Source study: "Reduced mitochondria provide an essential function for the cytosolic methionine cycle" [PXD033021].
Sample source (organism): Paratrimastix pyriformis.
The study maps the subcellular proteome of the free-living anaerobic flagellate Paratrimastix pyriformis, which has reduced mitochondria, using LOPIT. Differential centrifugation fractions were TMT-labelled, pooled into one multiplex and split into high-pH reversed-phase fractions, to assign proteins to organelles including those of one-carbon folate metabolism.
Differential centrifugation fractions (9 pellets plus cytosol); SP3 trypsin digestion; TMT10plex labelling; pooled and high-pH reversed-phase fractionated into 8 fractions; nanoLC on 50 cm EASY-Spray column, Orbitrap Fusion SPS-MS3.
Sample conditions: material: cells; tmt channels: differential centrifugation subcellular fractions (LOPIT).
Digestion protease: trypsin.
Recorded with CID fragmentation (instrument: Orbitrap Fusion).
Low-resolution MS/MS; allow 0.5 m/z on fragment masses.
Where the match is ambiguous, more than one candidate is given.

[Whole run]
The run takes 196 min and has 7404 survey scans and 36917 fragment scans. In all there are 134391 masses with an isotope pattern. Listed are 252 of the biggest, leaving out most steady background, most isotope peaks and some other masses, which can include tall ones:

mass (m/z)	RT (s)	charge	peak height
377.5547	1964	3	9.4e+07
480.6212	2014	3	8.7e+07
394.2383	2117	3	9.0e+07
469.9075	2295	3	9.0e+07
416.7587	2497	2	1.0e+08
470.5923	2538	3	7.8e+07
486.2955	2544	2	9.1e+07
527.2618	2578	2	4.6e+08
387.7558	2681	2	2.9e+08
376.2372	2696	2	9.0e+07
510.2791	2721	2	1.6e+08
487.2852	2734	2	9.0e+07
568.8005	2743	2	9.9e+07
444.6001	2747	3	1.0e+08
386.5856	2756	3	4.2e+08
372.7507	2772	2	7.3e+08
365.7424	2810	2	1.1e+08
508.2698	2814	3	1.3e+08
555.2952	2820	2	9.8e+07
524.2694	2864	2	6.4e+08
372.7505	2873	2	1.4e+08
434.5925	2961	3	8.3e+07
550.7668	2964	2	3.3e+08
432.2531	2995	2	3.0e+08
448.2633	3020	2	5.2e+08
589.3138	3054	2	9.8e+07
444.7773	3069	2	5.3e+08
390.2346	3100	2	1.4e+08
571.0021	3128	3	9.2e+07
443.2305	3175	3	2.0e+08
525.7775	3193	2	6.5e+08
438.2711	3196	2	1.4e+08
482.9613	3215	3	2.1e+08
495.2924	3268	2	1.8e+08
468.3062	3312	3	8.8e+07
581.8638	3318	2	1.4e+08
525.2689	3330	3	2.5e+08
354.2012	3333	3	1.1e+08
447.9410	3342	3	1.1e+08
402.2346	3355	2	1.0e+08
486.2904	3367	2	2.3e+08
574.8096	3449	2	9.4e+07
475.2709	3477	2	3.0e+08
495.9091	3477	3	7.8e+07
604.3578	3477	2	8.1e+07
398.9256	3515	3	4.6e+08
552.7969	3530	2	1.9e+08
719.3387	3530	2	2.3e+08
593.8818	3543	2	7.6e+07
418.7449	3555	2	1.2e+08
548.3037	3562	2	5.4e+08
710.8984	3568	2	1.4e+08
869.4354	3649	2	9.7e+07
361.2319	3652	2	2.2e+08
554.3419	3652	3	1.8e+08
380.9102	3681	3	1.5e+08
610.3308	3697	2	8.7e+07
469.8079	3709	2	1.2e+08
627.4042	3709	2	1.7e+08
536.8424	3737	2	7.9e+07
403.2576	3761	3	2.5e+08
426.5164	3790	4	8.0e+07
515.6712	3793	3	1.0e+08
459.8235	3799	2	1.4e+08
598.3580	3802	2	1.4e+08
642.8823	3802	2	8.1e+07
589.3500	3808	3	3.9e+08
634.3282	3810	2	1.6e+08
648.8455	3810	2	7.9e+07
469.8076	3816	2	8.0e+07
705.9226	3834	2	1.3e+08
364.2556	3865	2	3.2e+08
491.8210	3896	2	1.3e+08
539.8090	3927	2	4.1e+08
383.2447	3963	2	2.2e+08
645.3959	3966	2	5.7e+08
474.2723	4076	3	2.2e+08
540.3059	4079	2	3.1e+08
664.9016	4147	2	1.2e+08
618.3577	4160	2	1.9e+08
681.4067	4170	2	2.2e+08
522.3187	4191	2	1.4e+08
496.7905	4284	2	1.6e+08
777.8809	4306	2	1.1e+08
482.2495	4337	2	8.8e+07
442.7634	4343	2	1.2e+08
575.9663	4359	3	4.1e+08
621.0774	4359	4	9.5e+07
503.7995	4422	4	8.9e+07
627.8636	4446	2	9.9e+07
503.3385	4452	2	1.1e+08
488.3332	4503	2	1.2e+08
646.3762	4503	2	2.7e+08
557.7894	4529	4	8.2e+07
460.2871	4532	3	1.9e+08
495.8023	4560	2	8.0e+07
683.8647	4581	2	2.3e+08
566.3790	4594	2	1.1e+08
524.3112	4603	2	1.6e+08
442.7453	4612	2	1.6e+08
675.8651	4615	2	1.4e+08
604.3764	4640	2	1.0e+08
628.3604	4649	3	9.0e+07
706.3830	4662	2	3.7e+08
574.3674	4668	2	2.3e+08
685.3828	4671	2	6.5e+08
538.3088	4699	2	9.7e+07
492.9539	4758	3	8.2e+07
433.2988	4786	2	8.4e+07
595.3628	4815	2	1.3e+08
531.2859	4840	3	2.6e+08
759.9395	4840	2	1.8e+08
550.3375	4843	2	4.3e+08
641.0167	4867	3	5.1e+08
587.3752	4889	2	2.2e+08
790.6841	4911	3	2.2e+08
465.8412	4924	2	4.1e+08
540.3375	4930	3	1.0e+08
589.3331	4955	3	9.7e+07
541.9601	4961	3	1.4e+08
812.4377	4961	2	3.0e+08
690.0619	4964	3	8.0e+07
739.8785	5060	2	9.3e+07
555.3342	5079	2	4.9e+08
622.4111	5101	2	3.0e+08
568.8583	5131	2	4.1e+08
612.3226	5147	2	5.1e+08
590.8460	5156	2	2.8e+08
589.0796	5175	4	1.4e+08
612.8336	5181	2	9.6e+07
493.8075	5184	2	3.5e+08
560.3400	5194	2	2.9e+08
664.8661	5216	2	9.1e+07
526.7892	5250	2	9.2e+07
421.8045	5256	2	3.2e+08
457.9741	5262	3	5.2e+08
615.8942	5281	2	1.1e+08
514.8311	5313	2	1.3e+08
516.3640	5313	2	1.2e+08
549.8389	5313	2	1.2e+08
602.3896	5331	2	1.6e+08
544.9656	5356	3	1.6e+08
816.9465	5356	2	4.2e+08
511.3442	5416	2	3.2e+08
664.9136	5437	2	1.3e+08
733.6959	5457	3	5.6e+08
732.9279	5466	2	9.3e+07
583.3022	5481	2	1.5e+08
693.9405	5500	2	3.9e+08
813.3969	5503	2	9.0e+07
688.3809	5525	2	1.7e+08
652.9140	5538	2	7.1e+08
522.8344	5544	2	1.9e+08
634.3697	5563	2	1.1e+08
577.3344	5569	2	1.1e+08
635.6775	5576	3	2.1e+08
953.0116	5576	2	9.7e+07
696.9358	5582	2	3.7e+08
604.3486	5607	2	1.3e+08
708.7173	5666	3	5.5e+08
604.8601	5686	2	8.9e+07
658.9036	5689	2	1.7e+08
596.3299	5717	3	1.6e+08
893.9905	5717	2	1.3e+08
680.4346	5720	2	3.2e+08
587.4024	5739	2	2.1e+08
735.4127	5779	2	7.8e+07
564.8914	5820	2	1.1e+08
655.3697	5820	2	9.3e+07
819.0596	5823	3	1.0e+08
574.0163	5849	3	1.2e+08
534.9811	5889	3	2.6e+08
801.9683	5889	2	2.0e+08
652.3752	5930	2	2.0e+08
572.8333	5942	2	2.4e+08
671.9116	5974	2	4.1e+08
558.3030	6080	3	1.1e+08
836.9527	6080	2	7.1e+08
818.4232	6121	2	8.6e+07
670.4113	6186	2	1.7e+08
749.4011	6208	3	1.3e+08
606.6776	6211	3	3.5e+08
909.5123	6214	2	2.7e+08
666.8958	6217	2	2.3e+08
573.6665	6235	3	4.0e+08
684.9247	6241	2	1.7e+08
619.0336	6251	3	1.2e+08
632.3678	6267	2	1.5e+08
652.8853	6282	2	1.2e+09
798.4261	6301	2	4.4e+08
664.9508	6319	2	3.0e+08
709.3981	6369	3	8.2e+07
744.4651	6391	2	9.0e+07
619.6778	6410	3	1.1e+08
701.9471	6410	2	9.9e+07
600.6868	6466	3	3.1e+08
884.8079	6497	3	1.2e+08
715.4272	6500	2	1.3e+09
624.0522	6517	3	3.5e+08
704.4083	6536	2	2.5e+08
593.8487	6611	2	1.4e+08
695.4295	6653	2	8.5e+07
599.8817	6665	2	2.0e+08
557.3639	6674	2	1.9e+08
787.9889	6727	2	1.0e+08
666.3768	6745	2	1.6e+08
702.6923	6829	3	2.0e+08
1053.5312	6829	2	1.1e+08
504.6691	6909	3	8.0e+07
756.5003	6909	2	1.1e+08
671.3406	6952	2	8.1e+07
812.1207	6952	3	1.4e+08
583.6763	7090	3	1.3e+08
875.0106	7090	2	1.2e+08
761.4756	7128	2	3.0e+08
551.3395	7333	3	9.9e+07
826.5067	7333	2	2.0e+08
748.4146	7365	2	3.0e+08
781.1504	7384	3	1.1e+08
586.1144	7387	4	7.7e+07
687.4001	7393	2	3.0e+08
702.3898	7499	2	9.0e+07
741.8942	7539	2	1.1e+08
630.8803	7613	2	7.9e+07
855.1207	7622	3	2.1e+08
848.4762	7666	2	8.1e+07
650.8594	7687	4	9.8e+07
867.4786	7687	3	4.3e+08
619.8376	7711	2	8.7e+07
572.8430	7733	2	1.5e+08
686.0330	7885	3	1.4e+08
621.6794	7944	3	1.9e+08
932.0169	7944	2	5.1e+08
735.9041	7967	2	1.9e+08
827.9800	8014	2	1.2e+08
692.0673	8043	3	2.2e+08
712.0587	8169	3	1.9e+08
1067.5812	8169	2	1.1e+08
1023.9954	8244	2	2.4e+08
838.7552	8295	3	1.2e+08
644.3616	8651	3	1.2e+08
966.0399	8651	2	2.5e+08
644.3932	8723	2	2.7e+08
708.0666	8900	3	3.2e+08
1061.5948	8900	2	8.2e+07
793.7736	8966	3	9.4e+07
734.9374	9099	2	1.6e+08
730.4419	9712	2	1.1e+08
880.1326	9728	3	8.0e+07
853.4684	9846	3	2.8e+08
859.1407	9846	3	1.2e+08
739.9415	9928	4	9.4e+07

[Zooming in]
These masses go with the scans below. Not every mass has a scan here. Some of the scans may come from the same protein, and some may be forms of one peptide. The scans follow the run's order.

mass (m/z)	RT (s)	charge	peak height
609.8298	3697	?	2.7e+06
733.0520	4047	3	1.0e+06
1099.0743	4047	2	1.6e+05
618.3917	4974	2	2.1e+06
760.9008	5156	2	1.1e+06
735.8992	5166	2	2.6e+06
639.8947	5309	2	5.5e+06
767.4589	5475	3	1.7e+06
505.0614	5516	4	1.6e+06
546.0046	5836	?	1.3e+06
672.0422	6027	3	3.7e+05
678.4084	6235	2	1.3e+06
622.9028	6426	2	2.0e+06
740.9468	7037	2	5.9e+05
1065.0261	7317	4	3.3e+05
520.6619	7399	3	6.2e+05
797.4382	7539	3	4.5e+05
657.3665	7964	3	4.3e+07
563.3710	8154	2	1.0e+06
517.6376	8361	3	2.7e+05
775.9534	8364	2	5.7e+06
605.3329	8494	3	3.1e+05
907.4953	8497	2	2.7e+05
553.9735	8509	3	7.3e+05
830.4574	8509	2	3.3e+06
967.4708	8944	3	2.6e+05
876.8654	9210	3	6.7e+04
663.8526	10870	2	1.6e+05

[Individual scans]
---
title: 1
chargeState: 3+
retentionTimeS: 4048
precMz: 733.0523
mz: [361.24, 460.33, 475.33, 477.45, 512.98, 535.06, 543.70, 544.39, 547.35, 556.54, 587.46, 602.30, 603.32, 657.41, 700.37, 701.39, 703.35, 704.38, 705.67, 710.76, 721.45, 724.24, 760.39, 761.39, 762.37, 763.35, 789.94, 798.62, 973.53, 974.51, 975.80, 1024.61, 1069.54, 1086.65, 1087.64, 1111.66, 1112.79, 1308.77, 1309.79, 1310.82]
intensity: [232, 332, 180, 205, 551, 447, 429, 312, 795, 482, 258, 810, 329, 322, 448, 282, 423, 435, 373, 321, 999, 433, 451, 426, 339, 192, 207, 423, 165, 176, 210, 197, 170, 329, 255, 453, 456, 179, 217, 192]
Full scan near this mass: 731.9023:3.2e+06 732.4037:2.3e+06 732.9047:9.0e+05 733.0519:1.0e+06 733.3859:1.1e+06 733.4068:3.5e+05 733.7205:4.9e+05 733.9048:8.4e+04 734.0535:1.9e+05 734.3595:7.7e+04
Peptide: [TMT6plex]-EQLGAPQASPTQGTPGTATR
Conf.: 0.90
Ion assignments: b7²⁺ at 477.45, y11²⁺ at 543.70, y12²⁺ at 587.46, y6 at 602.30, y6+i at 603.32, b4 at 657.41, y7 at 703.35, y8 at 760.39, b14²⁺ at 798.62, b8 at 1024.61, y11-NH3 at 1069.54, y11 at 1086.65, y11+i at 1087.64, b9 at 1111.66, b11 at 1309.79, b11+i at 1310.82

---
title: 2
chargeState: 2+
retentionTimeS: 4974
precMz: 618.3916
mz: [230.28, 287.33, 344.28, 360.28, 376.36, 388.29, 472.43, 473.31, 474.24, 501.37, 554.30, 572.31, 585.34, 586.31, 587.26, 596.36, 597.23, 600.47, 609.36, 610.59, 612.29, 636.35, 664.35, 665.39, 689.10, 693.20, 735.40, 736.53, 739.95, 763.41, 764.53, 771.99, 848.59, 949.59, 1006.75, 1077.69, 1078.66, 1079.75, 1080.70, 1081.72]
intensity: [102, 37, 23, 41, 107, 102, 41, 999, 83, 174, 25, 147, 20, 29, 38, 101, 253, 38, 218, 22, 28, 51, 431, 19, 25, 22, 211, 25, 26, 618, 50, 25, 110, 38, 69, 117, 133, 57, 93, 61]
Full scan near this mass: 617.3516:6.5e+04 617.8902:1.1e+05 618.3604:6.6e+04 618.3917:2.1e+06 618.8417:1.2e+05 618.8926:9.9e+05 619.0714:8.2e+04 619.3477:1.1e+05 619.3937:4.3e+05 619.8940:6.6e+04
Peptide: [TMT6plex]-GTLYVPK[TMT6plex]
Conf.: 0.99
Ion assignments: b1 at 287.33, a2 at 360.28, y1 at 376.36, b2 at 388.29, y2 or a3 at 473.31, b3 at 501.37, y3-H2O at 554.30, y3 at 572.31, parent-H2O²⁺ at 609.36, a4 at 636.35, b4 at 664.35, b4+i at 665.39, y4 at 735.40, y4+i at 736.53, b5 at 763.41, b5+i at 764.53, y5 at 848.59, y6 at 949.59

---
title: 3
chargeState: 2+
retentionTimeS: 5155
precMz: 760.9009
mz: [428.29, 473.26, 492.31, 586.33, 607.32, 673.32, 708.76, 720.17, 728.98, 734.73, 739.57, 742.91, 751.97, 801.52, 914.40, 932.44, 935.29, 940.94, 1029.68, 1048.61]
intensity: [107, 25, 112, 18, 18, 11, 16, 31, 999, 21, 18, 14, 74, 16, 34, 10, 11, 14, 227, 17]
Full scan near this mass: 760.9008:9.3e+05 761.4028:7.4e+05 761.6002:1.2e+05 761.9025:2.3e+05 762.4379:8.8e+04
Peptide: unknown

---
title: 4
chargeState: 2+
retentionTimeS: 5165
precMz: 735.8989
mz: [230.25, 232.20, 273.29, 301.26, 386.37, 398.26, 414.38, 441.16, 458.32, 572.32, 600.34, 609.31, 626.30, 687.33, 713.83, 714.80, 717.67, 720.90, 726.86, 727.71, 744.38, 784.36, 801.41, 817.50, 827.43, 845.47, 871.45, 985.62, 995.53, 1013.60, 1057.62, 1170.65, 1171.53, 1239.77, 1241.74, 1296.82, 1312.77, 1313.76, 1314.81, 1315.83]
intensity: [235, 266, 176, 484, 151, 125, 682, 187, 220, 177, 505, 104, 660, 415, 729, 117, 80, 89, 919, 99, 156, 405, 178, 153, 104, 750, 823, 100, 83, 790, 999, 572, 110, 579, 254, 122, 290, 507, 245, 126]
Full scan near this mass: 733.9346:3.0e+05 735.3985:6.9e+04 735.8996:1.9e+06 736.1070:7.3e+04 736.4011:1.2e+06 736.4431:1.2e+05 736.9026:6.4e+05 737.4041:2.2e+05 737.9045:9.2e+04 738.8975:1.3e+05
Peptide: [TMT6plex]-ALWSGTPAPEGR
Conf.: 0.99
Ion assignments: y2 at 232.20, a1 at 273.29, b1 at 301.26, a2 at 386.37, b2 at 414.38, y4-NH3 at 441.16, y4 at 458.32, a3 at 572.32, b3 at 600.34, y6-NH3 at 609.31, y6 at 626.30, b4 at 687.33, parent-H2O²⁺ at 726.86, b5 at 744.38, y8 at 784.36, a6 at 817.50, b6-H2O at 827.43, b6 at 845.47, y9 at 871.45, a8 at 985.62, b8-H2O at 995.53, b8 at 1013.60, y10 at 1057.62, y11 at 1170.65, y11+i at 1171.53, b10 at 1239.77, b11 at 1296.82

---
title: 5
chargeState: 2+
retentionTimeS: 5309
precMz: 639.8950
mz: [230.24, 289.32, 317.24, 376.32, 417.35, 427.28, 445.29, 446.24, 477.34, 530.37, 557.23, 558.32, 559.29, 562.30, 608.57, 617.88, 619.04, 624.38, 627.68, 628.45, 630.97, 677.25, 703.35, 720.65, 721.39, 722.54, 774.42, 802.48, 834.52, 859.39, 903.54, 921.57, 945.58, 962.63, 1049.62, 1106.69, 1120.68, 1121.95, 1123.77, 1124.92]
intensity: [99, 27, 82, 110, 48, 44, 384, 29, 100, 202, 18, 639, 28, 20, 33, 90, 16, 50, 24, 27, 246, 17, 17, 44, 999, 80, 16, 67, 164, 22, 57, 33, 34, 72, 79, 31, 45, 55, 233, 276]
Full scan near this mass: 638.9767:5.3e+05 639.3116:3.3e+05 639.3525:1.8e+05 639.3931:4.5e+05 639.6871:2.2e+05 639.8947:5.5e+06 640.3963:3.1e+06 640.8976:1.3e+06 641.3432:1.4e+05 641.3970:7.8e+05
Peptide: [TMT6plex]-SQLPFTK[TMT6plex]
Conf.: 0.99
Ion assignments: a1 at 289.32, b1 at 317.24, y1 at 376.32, a2 at 417.35, b2-H2O at 427.28, b2 at 445.29, b2+i at 446.24, y2 at 477.34, a3 at 530.37, b3 at 558.32, b3+i at 559.29, y3 at 624.38, parent-H2O²⁺ at 630.97, y4-H2O at 703.35, y4 at 721.39, y4+i at 722.54, b5 at 802.48, y5 at 834.52, b6 at 903.54, y6-NH3 at 945.58, y6 at 962.63

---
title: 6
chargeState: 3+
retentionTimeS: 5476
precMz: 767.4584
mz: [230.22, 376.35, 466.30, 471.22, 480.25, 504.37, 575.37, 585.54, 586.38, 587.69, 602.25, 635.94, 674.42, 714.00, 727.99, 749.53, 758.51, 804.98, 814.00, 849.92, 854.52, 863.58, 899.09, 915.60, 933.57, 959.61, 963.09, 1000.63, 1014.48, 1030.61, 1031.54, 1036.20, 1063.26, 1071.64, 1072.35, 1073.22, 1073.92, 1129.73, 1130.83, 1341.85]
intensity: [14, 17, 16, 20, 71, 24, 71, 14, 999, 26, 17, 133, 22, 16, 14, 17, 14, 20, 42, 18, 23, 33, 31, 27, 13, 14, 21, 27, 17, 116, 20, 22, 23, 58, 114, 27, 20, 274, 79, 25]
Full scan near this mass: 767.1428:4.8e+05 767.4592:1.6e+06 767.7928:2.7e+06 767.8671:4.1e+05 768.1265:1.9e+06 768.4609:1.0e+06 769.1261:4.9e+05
Peptide: [TMT6plex]-AGIMK[TMT6plex]PDVPSATVAQK[TMT6plex]
Conf.: 0.99
Ion assignments: b5²⁺ at 480.25, y2 at 504.37, y3 at 575.37, b7²⁺ at 586.38, b8²⁺ at 635.94, y4 at 674.42, b12-H2O²⁺ at 804.98, b12²⁺ at 814.00, b13-H2O²⁺ at 854.52, b13²⁺ at 863.58, b14²⁺ at 899.09, y7 at 933.57, b5 at 959.61, y15²⁺ at 1000.63, y8 at 1030.61, y8+i at 1031.54, y9 at 1129.73, y9+i at 1130.83, y11 at 1341.85

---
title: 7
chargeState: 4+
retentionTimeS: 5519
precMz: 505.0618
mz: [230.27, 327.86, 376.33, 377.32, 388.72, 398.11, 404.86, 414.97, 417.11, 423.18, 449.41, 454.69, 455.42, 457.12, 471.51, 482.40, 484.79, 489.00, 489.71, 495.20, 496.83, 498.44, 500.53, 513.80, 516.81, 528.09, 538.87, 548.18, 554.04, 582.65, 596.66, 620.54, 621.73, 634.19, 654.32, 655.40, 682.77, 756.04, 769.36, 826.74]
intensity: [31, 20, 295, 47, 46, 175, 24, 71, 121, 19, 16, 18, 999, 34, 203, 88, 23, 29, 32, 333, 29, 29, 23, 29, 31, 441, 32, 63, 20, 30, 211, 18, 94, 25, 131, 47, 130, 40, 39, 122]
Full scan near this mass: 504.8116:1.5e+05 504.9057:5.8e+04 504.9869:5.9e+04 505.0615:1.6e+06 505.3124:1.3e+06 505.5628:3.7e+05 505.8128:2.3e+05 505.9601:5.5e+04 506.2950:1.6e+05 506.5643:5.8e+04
Peptide: [TMT6plex]-K[TMT6plex]LQIIHGDFMK[TMT6plex]
Conf.: 0.99
Ion assignments: y1 at 376.33, y1+i at 377.32, b6³⁺ at 398.11, b3²⁺ at 414.97, b7³⁺ at 417.11, b8³⁺ at 455.42, b4²⁺ at 471.51, y6²⁺ at 482.40, b5²⁺ at 528.09, y7²⁺ at 538.87, b6²⁺ at 596.66, y3 at 654.32, y3+i at 655.40, b8²⁺ at 682.77, b9²⁺ at 756.04, y4 at 769.36

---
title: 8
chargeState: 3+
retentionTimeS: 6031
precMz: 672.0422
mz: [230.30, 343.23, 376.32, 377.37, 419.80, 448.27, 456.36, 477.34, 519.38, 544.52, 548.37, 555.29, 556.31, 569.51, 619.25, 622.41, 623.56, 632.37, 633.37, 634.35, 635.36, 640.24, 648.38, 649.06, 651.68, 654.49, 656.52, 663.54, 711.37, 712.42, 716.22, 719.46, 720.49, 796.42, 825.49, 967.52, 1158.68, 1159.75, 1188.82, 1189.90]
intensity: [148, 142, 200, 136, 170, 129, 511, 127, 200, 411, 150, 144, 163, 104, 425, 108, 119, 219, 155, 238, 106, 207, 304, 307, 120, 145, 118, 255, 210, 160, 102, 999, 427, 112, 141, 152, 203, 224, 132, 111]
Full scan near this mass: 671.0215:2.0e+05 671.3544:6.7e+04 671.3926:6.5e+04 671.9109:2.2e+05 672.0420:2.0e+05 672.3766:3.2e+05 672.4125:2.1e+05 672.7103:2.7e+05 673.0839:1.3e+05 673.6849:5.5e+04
Peptide: [TMT6plex]-AAIAC[Carbamidomethyl]WNAAHPFVK[TMT6plex]
Conf.: 0.90
Ion assignments: y1 at 376.32, b8²⁺ at 544.52, b4 at 556.31, y3 at 622.41, b10²⁺ at 648.38, b5 at 716.22, y4 at 719.46, y4+i at 720.49, b9 at 1158.68

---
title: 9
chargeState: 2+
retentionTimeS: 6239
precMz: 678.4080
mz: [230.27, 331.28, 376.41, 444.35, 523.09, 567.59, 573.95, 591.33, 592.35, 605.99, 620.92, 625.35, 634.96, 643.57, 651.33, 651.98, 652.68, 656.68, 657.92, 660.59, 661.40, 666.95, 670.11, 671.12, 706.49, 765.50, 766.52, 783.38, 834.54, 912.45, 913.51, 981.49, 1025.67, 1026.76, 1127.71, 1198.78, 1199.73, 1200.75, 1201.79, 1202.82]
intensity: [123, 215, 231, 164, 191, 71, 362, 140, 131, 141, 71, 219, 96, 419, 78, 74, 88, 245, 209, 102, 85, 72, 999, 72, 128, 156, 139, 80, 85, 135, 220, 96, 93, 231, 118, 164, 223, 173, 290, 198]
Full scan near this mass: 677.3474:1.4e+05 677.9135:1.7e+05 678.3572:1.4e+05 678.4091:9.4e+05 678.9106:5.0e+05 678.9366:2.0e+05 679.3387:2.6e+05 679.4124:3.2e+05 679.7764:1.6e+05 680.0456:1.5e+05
Peptide: [TMT6plex]-TLFNQFK[TMT6plex]
Conf.: 0.99
Ion assignments: b1 at 331.28, y1 at 376.41, b2 at 444.35, b3 at 591.33, y3 at 651.33, y4 at 765.50, y5 at 912.45, y6 at 1025.67

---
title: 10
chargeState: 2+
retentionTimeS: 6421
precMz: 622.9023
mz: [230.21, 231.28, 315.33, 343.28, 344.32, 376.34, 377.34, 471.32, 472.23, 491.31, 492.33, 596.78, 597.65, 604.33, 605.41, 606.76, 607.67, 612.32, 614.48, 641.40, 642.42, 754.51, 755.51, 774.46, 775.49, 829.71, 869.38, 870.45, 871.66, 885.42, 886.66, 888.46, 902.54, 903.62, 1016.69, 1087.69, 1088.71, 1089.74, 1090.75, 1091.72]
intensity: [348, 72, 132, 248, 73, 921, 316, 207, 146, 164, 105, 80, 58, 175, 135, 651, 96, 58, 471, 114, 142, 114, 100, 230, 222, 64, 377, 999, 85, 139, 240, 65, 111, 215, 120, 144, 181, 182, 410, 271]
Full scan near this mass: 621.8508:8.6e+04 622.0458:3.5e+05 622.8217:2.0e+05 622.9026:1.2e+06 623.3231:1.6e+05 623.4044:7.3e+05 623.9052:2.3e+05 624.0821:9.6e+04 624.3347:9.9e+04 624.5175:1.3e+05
Peptide: [TMT6plex]-LQGLLDK[TMT6plex]
Conf.: 0.99
Ion assignments: a1 at 315.33, b1 at 343.28, y1 at 376.34, y1+i at 377.34, b2 at 471.32, y2 at 491.31, y3 at 604.33, b4 at 641.40, b5 at 754.51, y5 at 774.46, y6 at 902.54

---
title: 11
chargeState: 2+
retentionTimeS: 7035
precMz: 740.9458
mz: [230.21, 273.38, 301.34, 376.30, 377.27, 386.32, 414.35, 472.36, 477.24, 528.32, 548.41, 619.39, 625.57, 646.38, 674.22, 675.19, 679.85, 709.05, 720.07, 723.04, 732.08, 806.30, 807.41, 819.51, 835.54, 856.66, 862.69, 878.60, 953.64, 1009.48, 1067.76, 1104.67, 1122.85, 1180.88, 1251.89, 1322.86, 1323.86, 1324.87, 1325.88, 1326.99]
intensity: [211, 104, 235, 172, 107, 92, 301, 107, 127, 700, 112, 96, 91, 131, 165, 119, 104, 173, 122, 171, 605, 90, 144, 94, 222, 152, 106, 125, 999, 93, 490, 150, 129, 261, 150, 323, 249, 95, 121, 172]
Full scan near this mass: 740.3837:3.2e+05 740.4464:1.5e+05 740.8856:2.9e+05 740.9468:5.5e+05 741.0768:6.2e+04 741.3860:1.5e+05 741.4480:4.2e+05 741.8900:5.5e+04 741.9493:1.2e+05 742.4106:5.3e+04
Peptide: [TMT6plex]-AINPPLPVGFAR
Conf.: 0.90
Ion assignments: a1 at 273.38, b1 at 301.34, y3-NH3 at 376.30, a2 at 386.32, b2 at 414.35, b3 at 528.32, b4 at 625.57, y6 at 646.38, parent-H2O²⁺ at 732.08, b6 at 835.54, y8 at 856.66, y9 at 953.64, y10 at 1067.76, y11 at 1180.88

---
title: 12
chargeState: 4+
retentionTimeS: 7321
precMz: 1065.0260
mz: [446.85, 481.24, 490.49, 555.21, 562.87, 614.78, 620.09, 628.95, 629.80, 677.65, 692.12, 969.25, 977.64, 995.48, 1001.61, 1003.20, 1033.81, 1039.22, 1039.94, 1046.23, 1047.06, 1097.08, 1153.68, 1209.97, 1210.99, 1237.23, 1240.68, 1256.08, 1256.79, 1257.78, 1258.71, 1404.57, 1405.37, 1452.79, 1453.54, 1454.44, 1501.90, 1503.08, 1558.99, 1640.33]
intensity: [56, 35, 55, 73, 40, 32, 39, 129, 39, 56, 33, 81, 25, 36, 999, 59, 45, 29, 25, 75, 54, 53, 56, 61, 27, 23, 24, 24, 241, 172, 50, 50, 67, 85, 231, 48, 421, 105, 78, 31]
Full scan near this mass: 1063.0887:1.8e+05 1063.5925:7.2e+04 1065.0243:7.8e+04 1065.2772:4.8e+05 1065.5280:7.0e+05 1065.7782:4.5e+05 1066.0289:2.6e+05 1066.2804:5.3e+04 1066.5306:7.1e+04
Peptide: [TMT6plex]-LPDHAESYNPPPEYLLTPEEQK[TMT6plex]EWEAANPYDR
Conf.: 0.90
Ion assignments: b6²⁺ at 446.85, b7²⁺ at 490.49, b3 at 555.21, b9²⁺ at 628.95, y22³⁺ at 969.25, y23³⁺ at 1001.61, b9 at 1256.79, b9+i at 1257.78, y22²⁺ at 1452.79

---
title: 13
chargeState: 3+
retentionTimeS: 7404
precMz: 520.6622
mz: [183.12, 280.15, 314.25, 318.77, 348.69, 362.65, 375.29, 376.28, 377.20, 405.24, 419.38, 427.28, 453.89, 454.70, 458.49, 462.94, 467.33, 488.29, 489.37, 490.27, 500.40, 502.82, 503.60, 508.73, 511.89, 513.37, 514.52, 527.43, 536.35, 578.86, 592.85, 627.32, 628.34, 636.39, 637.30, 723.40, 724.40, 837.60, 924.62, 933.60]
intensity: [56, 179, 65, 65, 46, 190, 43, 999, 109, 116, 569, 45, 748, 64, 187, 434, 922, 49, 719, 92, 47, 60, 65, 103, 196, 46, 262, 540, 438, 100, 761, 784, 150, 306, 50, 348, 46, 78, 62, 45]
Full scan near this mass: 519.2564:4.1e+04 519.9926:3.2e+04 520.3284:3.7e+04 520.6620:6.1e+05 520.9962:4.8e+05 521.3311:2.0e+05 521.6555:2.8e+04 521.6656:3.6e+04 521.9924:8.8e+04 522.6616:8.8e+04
Peptide: [TMT6plex]-HFLPLSFLK[TMT6plex]
Conf.: 0.99
Ion assignments: b3²⁺ at 314.25, y3²⁺ at 318.77, b4²⁺ or y4²⁺ at 362.65, y1 at 376.28, y1+i at 377.20, b6-H2O²⁺ at 453.89, y6-H2O²⁺ at 458.49, b6²⁺ at 462.94, y6²⁺ at 467.33, y2 at 489.37, y2+i at 490.27, b7-H2O²⁺ at 527.43, b7²⁺ at 536.35, b8²⁺ at 592.85, b3 at 627.32, b3+i at 628.34, y3 at 636.39, y3+i at 637.30, y4 at 723.40, b5 at 837.60, b6 at 924.62, y6 at 933.60

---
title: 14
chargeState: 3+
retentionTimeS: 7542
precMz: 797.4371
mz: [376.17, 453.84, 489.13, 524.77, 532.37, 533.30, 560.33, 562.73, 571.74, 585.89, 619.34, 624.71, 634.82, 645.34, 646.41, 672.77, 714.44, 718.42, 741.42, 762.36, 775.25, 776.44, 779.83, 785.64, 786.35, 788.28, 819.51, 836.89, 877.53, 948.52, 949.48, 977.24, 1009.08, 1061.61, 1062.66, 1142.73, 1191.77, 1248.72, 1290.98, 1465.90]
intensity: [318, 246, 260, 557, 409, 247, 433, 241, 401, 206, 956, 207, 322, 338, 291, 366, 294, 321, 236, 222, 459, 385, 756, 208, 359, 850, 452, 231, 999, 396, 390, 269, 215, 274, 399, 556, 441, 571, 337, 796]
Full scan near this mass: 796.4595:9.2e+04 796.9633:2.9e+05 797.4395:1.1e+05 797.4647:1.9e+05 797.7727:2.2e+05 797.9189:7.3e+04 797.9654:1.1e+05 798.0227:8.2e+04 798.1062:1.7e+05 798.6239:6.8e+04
Peptide: [TMT6plex]-FGASDGAAAAAEPLLTVDQK[TMT6plex]
Conf.: 0.90
Ion assignments: y1 at 376.17, b8²⁺ at 453.84, b10²⁺ at 524.77, b11²⁺ at 560.33, y3 at 619.34, b12²⁺ at 624.71, y4 at 718.42, b15²⁺ at 786.35, y5 at 819.51, b16²⁺ at 836.89, b17-H2O²⁺ at 877.53, y8 at 1142.73, b12 at 1248.72

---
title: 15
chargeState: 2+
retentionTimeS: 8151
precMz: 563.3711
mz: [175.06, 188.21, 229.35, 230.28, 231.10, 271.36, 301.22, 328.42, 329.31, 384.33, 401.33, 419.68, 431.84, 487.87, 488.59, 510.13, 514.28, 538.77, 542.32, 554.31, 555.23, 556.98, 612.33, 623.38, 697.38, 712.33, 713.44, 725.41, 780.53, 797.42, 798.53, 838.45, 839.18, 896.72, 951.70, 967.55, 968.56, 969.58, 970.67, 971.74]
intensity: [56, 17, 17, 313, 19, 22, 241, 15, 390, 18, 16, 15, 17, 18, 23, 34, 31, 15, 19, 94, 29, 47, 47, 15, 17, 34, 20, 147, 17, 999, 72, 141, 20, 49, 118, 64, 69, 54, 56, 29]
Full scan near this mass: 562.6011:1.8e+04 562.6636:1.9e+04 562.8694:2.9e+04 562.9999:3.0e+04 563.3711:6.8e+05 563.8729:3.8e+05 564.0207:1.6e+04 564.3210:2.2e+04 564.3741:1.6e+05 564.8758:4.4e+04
Peptide: [TMT6plex]-VPWLLLR
Conf.: 0.99
Ion assignments: y1 at 175.06, a1 at 301.22, b1 at 329.31, y4 at 514.28, parent-H2O²⁺ at 554.31, b3 at 612.33, b4 at 725.41, y6 at 797.42, y6+i at 798.53, b5 at 838.45, b6 at 951.70

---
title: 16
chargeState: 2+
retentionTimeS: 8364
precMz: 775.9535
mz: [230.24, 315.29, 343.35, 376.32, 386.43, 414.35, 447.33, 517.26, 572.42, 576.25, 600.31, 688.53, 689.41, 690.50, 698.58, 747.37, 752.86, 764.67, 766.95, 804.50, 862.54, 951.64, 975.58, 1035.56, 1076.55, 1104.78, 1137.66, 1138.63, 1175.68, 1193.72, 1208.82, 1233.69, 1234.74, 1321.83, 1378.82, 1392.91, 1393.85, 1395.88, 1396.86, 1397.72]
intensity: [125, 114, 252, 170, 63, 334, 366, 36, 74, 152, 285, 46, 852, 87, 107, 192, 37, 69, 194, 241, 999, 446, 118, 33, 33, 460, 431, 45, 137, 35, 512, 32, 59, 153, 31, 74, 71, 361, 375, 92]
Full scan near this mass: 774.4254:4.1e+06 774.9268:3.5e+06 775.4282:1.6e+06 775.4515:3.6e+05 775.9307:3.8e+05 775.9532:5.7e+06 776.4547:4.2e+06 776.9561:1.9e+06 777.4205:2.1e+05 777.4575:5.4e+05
Peptide: [TMT6plex]-LAWFDLEAK[TMT6plex]
Conf.: 0.99
Ion assignments: a1 at 315.29, b1 at 343.35, y1 at 376.32, a2 at 386.43, b2 at 414.35, y2 at 447.33, a3 at 572.42, y3 at 576.25, b3 at 600.31, y4 at 689.41, y4+i at 690.50, b4 at 747.37, parent-H2O²⁺ at 766.95, y5 at 804.50, b5 at 862.54, y6 at 951.64, b6 at 975.58, a7 at 1076.55, b7 at 1104.78, y7 at 1137.66, y7+i at 1138.63, b8 at 1175.68, y8 at 1208.82

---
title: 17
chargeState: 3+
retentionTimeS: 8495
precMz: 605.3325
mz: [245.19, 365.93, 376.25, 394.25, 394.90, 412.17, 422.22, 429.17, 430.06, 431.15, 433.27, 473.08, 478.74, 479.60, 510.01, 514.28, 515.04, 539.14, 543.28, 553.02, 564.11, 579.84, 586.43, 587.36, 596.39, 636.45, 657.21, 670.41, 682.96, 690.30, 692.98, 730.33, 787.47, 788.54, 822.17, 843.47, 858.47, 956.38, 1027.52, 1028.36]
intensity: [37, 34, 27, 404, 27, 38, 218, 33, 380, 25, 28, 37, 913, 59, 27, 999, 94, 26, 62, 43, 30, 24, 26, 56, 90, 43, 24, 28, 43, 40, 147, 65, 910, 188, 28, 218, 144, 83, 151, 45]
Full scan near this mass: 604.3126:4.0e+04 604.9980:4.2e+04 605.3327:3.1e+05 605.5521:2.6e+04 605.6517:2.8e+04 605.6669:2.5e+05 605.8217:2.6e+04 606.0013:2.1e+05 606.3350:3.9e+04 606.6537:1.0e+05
Peptide: [TMT6plex]-GC[Carbamidomethyl]PDALLAPFLPSAR
Conf.: 0.99
Ion assignments: y7²⁺ at 394.25, y4-H2O at 412.17, b6²⁺ at 422.22, b2-H2O at 429.17, y8²⁺ or y4 at 430.06, b7²⁺ at 478.74, b8²⁺ at 514.28, y5 at 543.28, y6 at 690.30, b11²⁺ at 692.98, b5 at 730.33, y7 at 787.47, y7+i at 788.54, b6 at 843.47, y8 at 858.47, b7 at 956.38, b8 at 1027.52, b8+i at 1028.36

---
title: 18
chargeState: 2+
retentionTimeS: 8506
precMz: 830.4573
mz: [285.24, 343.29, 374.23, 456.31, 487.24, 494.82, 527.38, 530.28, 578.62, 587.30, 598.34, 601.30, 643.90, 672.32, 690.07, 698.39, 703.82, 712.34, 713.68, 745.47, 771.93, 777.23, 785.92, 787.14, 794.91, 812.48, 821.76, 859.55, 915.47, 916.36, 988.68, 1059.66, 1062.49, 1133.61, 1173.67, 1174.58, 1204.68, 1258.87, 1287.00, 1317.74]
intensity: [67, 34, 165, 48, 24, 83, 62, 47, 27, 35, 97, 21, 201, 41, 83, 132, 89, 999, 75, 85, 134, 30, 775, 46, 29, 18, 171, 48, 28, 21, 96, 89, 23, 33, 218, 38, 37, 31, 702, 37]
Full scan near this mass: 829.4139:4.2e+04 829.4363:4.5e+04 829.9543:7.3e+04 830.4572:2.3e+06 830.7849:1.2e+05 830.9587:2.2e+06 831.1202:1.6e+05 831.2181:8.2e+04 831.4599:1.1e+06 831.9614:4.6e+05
Peptide: [TMT6plex]-LLAAFNEANIHFA
Conf.: 0.99
Ion assignments: b1 at 343.29, y3 at 374.23, b2 at 456.31, y4 at 487.24, b3 at 527.38, b4 at 598.34, y5 at 601.30, y6 at 672.32, b11²⁺ at 712.34, b5 at 745.47, b12²⁺ at 785.92, parent-H2O²⁺ at 821.76, b6 at 859.55, y8 at 915.47, y8+i at 916.36, b7 at 988.68, b8 at 1059.66, y9 at 1062.49, y10 at 1133.61, b9 at 1173.67, b9+i at 1174.58, y11 at 1204.68, y12 at 1317.74

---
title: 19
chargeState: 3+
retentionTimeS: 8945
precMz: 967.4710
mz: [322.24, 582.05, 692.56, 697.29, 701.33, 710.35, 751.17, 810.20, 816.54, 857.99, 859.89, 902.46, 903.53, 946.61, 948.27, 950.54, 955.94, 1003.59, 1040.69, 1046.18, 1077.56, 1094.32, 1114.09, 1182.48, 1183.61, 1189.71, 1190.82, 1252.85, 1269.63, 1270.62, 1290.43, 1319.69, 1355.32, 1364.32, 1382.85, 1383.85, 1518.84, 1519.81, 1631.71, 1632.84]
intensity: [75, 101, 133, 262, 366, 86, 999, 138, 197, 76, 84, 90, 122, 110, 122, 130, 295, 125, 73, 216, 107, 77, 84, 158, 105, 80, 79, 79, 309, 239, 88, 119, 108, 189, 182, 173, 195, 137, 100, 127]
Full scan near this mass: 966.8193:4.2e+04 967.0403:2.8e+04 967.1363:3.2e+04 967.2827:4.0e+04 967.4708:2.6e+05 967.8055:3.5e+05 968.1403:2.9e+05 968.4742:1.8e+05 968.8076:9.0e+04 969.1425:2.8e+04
Peptide: [TMT6plex]-TVVDEETGEETVLSDQELDM[Oxidation]LFR
Conf.: 0.90
Ion assignments: y2 at 322.24, y5 at 697.29, b11-H2O²⁺ at 701.33, b11²⁺ at 710.35, b12-H2O²⁺ at 751.17, b13²⁺ at 816.54, b14²⁺ at 859.89, b6 at 902.46, b7 at 1003.59, b17²⁺ at 1046.18, y9 at 1182.48, y9+i at 1183.61, b9 at 1189.71, y10-NH3 at 1252.85, y10 at 1269.63, y10+i at 1270.62, b21²⁺ at 1290.43, y11 at 1382.85, y11+i at 1383.85, b12 at 1518.84, b12+i at 1519.81, b13 at 1631.71

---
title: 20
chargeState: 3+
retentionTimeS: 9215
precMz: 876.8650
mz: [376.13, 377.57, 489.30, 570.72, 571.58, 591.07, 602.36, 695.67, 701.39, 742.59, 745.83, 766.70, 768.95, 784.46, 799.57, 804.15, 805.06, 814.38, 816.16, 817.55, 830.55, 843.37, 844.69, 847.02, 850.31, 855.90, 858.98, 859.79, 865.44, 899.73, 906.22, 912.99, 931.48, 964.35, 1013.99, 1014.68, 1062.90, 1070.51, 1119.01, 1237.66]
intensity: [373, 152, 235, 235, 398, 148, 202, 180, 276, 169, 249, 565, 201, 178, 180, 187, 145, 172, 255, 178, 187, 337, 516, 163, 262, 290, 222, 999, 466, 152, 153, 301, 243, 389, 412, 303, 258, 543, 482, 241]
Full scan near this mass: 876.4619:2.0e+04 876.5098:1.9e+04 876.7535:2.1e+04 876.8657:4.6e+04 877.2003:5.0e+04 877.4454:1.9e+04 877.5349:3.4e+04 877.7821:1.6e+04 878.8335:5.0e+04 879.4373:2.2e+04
Peptide: [TMT6plex]-K[TMT6plex]IGGVLDNAETEIEVLLK[TMT6plex]
Conf.: 0.99
Ion assignments: y1 at 376.13, y2 at 489.30, b7²⁺ at 571.58, y3 at 602.36, y4 at 701.39, b4 at 814.38, y5 at 830.55, b12²⁺ at 843.37, y13²⁺ at 858.98, b14²⁺ at 964.35, b15²⁺ at 1013.99, b16²⁺ at 1070.51, b8-H2O at 1237.66

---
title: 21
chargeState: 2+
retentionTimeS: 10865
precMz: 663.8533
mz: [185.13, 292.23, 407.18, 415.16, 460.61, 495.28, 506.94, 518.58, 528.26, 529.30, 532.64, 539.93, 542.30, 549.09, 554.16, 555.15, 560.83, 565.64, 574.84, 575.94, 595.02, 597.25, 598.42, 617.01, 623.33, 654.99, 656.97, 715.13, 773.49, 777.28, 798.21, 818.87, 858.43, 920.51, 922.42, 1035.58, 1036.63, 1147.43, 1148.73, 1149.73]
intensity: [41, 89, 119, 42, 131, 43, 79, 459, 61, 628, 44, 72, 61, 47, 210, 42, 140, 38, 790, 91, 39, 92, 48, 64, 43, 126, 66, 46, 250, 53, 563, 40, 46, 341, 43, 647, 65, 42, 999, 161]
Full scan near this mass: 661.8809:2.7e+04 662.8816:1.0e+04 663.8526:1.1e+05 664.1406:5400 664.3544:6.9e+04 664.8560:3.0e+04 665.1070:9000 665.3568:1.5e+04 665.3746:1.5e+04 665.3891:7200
Peptide: [TMT6plex]-VSLPFFDIC[Carbamidomethyl]
Conf.: 0.99
Ion assignments: y2 at 292.23, y3 at 407.18, b3 at 529.30, y4 at 554.16, y4+i at 555.15, parent-H2O²⁺ at 654.99, b5 at 773.49, y6 at 798.21, b6 at 920.51, b7 at 1035.58, b7+i at 1036.63, b8 at 1148.73, b8+i at 1149.73

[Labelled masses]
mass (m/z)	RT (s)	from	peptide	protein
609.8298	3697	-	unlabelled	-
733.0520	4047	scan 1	[TMT6plex]-EQLGAPQASPTQGTPGTATR	Nuclear pore complex protein Nup98-Nup96 (A0ABQ8ULG2)
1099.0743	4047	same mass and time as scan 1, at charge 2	[TMT6plex]-EQLGAPQASPTQGTPGTATR	Nuclear pore complex protein Nup98-Nup96 (A0ABQ8ULG2)
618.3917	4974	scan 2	[TMT6plex]-GTLYVPK[TMT6plex]	Nuclear pore complex protein Nup98-Nup96 (A0ABQ8ULG2)
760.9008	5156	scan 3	unlabelled	-
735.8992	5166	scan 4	[TMT6plex]-ALWSGTPAPEGR	tetrahydrofolate synthase (A0ABQ8UTY6)
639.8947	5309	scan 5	[TMT6plex]-SQLPFTK[TMT6plex]	Ribosome biogenesis protein BOP1 (A0ABQ8UIA5)
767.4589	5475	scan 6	[TMT6plex]-AGIMK[TMT6plex]PDVPSATVAQK[TMT6plex]	tetrahydrofolate synthase (A0ABQ8UTY6)
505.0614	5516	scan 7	[TMT6plex]-K[TMT6plex]LQIIHGDFMK[TMT6plex]	rRNA adenine N(6)-methyltransferase (A0ABQ8UT21)
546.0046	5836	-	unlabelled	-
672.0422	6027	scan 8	[TMT6plex]-AAIAC[Carbamidomethyl]WNAAHPFVK[TMT6plex]	Xanthine dehydrogenase (A0ABQ8UD14)
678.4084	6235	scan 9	[TMT6plex]-TLFNQFK[TMT6plex]	GTP cyclohydrolase (A0ABQ8UTU7)
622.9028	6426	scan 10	[TMT6plex]-LQGLLDK[TMT6plex]	GTP cyclohydrolase (A0ABQ8UTU7)
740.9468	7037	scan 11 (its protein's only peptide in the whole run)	[TMT6plex]-AINPPLPVGFAR	EXPERA domain-containing protein (A0ABQ8UPM5) (rests on one peptide)
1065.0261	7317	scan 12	[TMT6plex]-LPDHAESYNPPPEYLLTPEEQK[TMT6plex]EWEAANPYDR	Ribosome biogenesis protein BOP1 (A0ABQ8UIA5)
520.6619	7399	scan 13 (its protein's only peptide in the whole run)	[TMT6plex]-HFLPLSFLK[TMT6plex]	Beta-hexosaminidase (A0ABQ8UEY4) (rests on one peptide)
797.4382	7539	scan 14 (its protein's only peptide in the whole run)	[TMT6plex]-FGASDGAAAAAEPLLTVDQK[TMT6plex]	Peptidyl-prolyl cis-trans isomerase H (A0ABQ8UFH8) (rests on one peptide)
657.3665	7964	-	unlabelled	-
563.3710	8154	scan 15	[TMT6plex]-VPWLLLR	Nuclear pore complex protein Nup98-Nup96 (A0ABQ8ULG2)
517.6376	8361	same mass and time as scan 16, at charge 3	[TMT6plex]-LAWFDLEAK[TMT6plex]	Ribosome biogenesis protein BOP1 (A0ABQ8UIA5)
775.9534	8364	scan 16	[TMT6plex]-LAWFDLEAK[TMT6plex]	Ribosome biogenesis protein BOP1 (A0ABQ8UIA5)
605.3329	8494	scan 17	[TMT6plex]-GC[Carbamidomethyl]PDALLAPFLPSAR	Xanthine dehydrogenase (A0ABQ8UD14)
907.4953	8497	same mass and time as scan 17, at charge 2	[TMT6plex]-GC[Carbamidomethyl]PDALLAPFLPSAR	Xanthine dehydrogenase (A0ABQ8UD14)
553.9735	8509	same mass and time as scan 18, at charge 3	[TMT6plex]-LLAAFNEANIHFA	rRNA adenine N(6)-methyltransferase (A0ABQ8UT21)
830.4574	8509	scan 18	[TMT6plex]-LLAAFNEANIHFA	rRNA adenine N(6)-methyltransferase (A0ABQ8UT21)
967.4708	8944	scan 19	[TMT6plex]-TVVDEETGEETVLSDQELDM[Oxidation]LFR	Ribosome biogenesis protein BOP1 (A0ABQ8UIA5)
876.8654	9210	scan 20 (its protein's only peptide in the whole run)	[TMT6plex]-K[TMT6plex]IGGVLDNAETEIEVLLK[TMT6plex]	Ribosomal protein S5 domain 2-type protein (A0ABQ8UFM7) (rests on one peptide)
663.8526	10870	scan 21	[TMT6plex]-VSLPFFDIC[Carbamidomethyl]	rRNA adenine N(6)-methyltransferase (A0ABQ8UT21)

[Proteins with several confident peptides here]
- Scans 1, 2 and 15: 3 peptides of Nuclear pore complex protein Nup98-Nup96 (PAPYR_6845, A0ABQ8ULG2). These scans cover residues 1674-1693, 1825-1831 and 2285-2291 of its 2661 residues.
- Scans 4 and 6: 2 peptides of tetrahydrofolate synthase (PAPYR_1465, A0ABQ8UTY6). These scans cover residues 198-213 and 524-535 of its 601 residues.
- Scans 5, 12, 16 and 19: 4 peptides of Ribosome biogenesis protein BOP1 (PAPYR_6258, A0ABQ8UIA5). These scans cover residues 22-44, 142-173, 404-410 and 476-484 of its 606 residues.
- Scans 7, 18 and 21: 3 peptides of rRNA adenine N(6)-methyltransferase (PAPYR_1682, A0ABQ8UT21). These scans cover residues 95-114 and 291-303 of its 303 residues.
- Scans 8 and 17: 2 peptides of Xanthine dehydrogenase (PAPYR_7482, A0ABQ8UD14). These scans cover residues 966-980 and 1320-1333 of its 1751 residues.
- Scans 9 and 10: 2 peptides of GTP cyclohydrolase (PAPYR_2625, A0ABQ8UTU7). These scans cover residues 30-36 and 254-260 of its 1721 residues.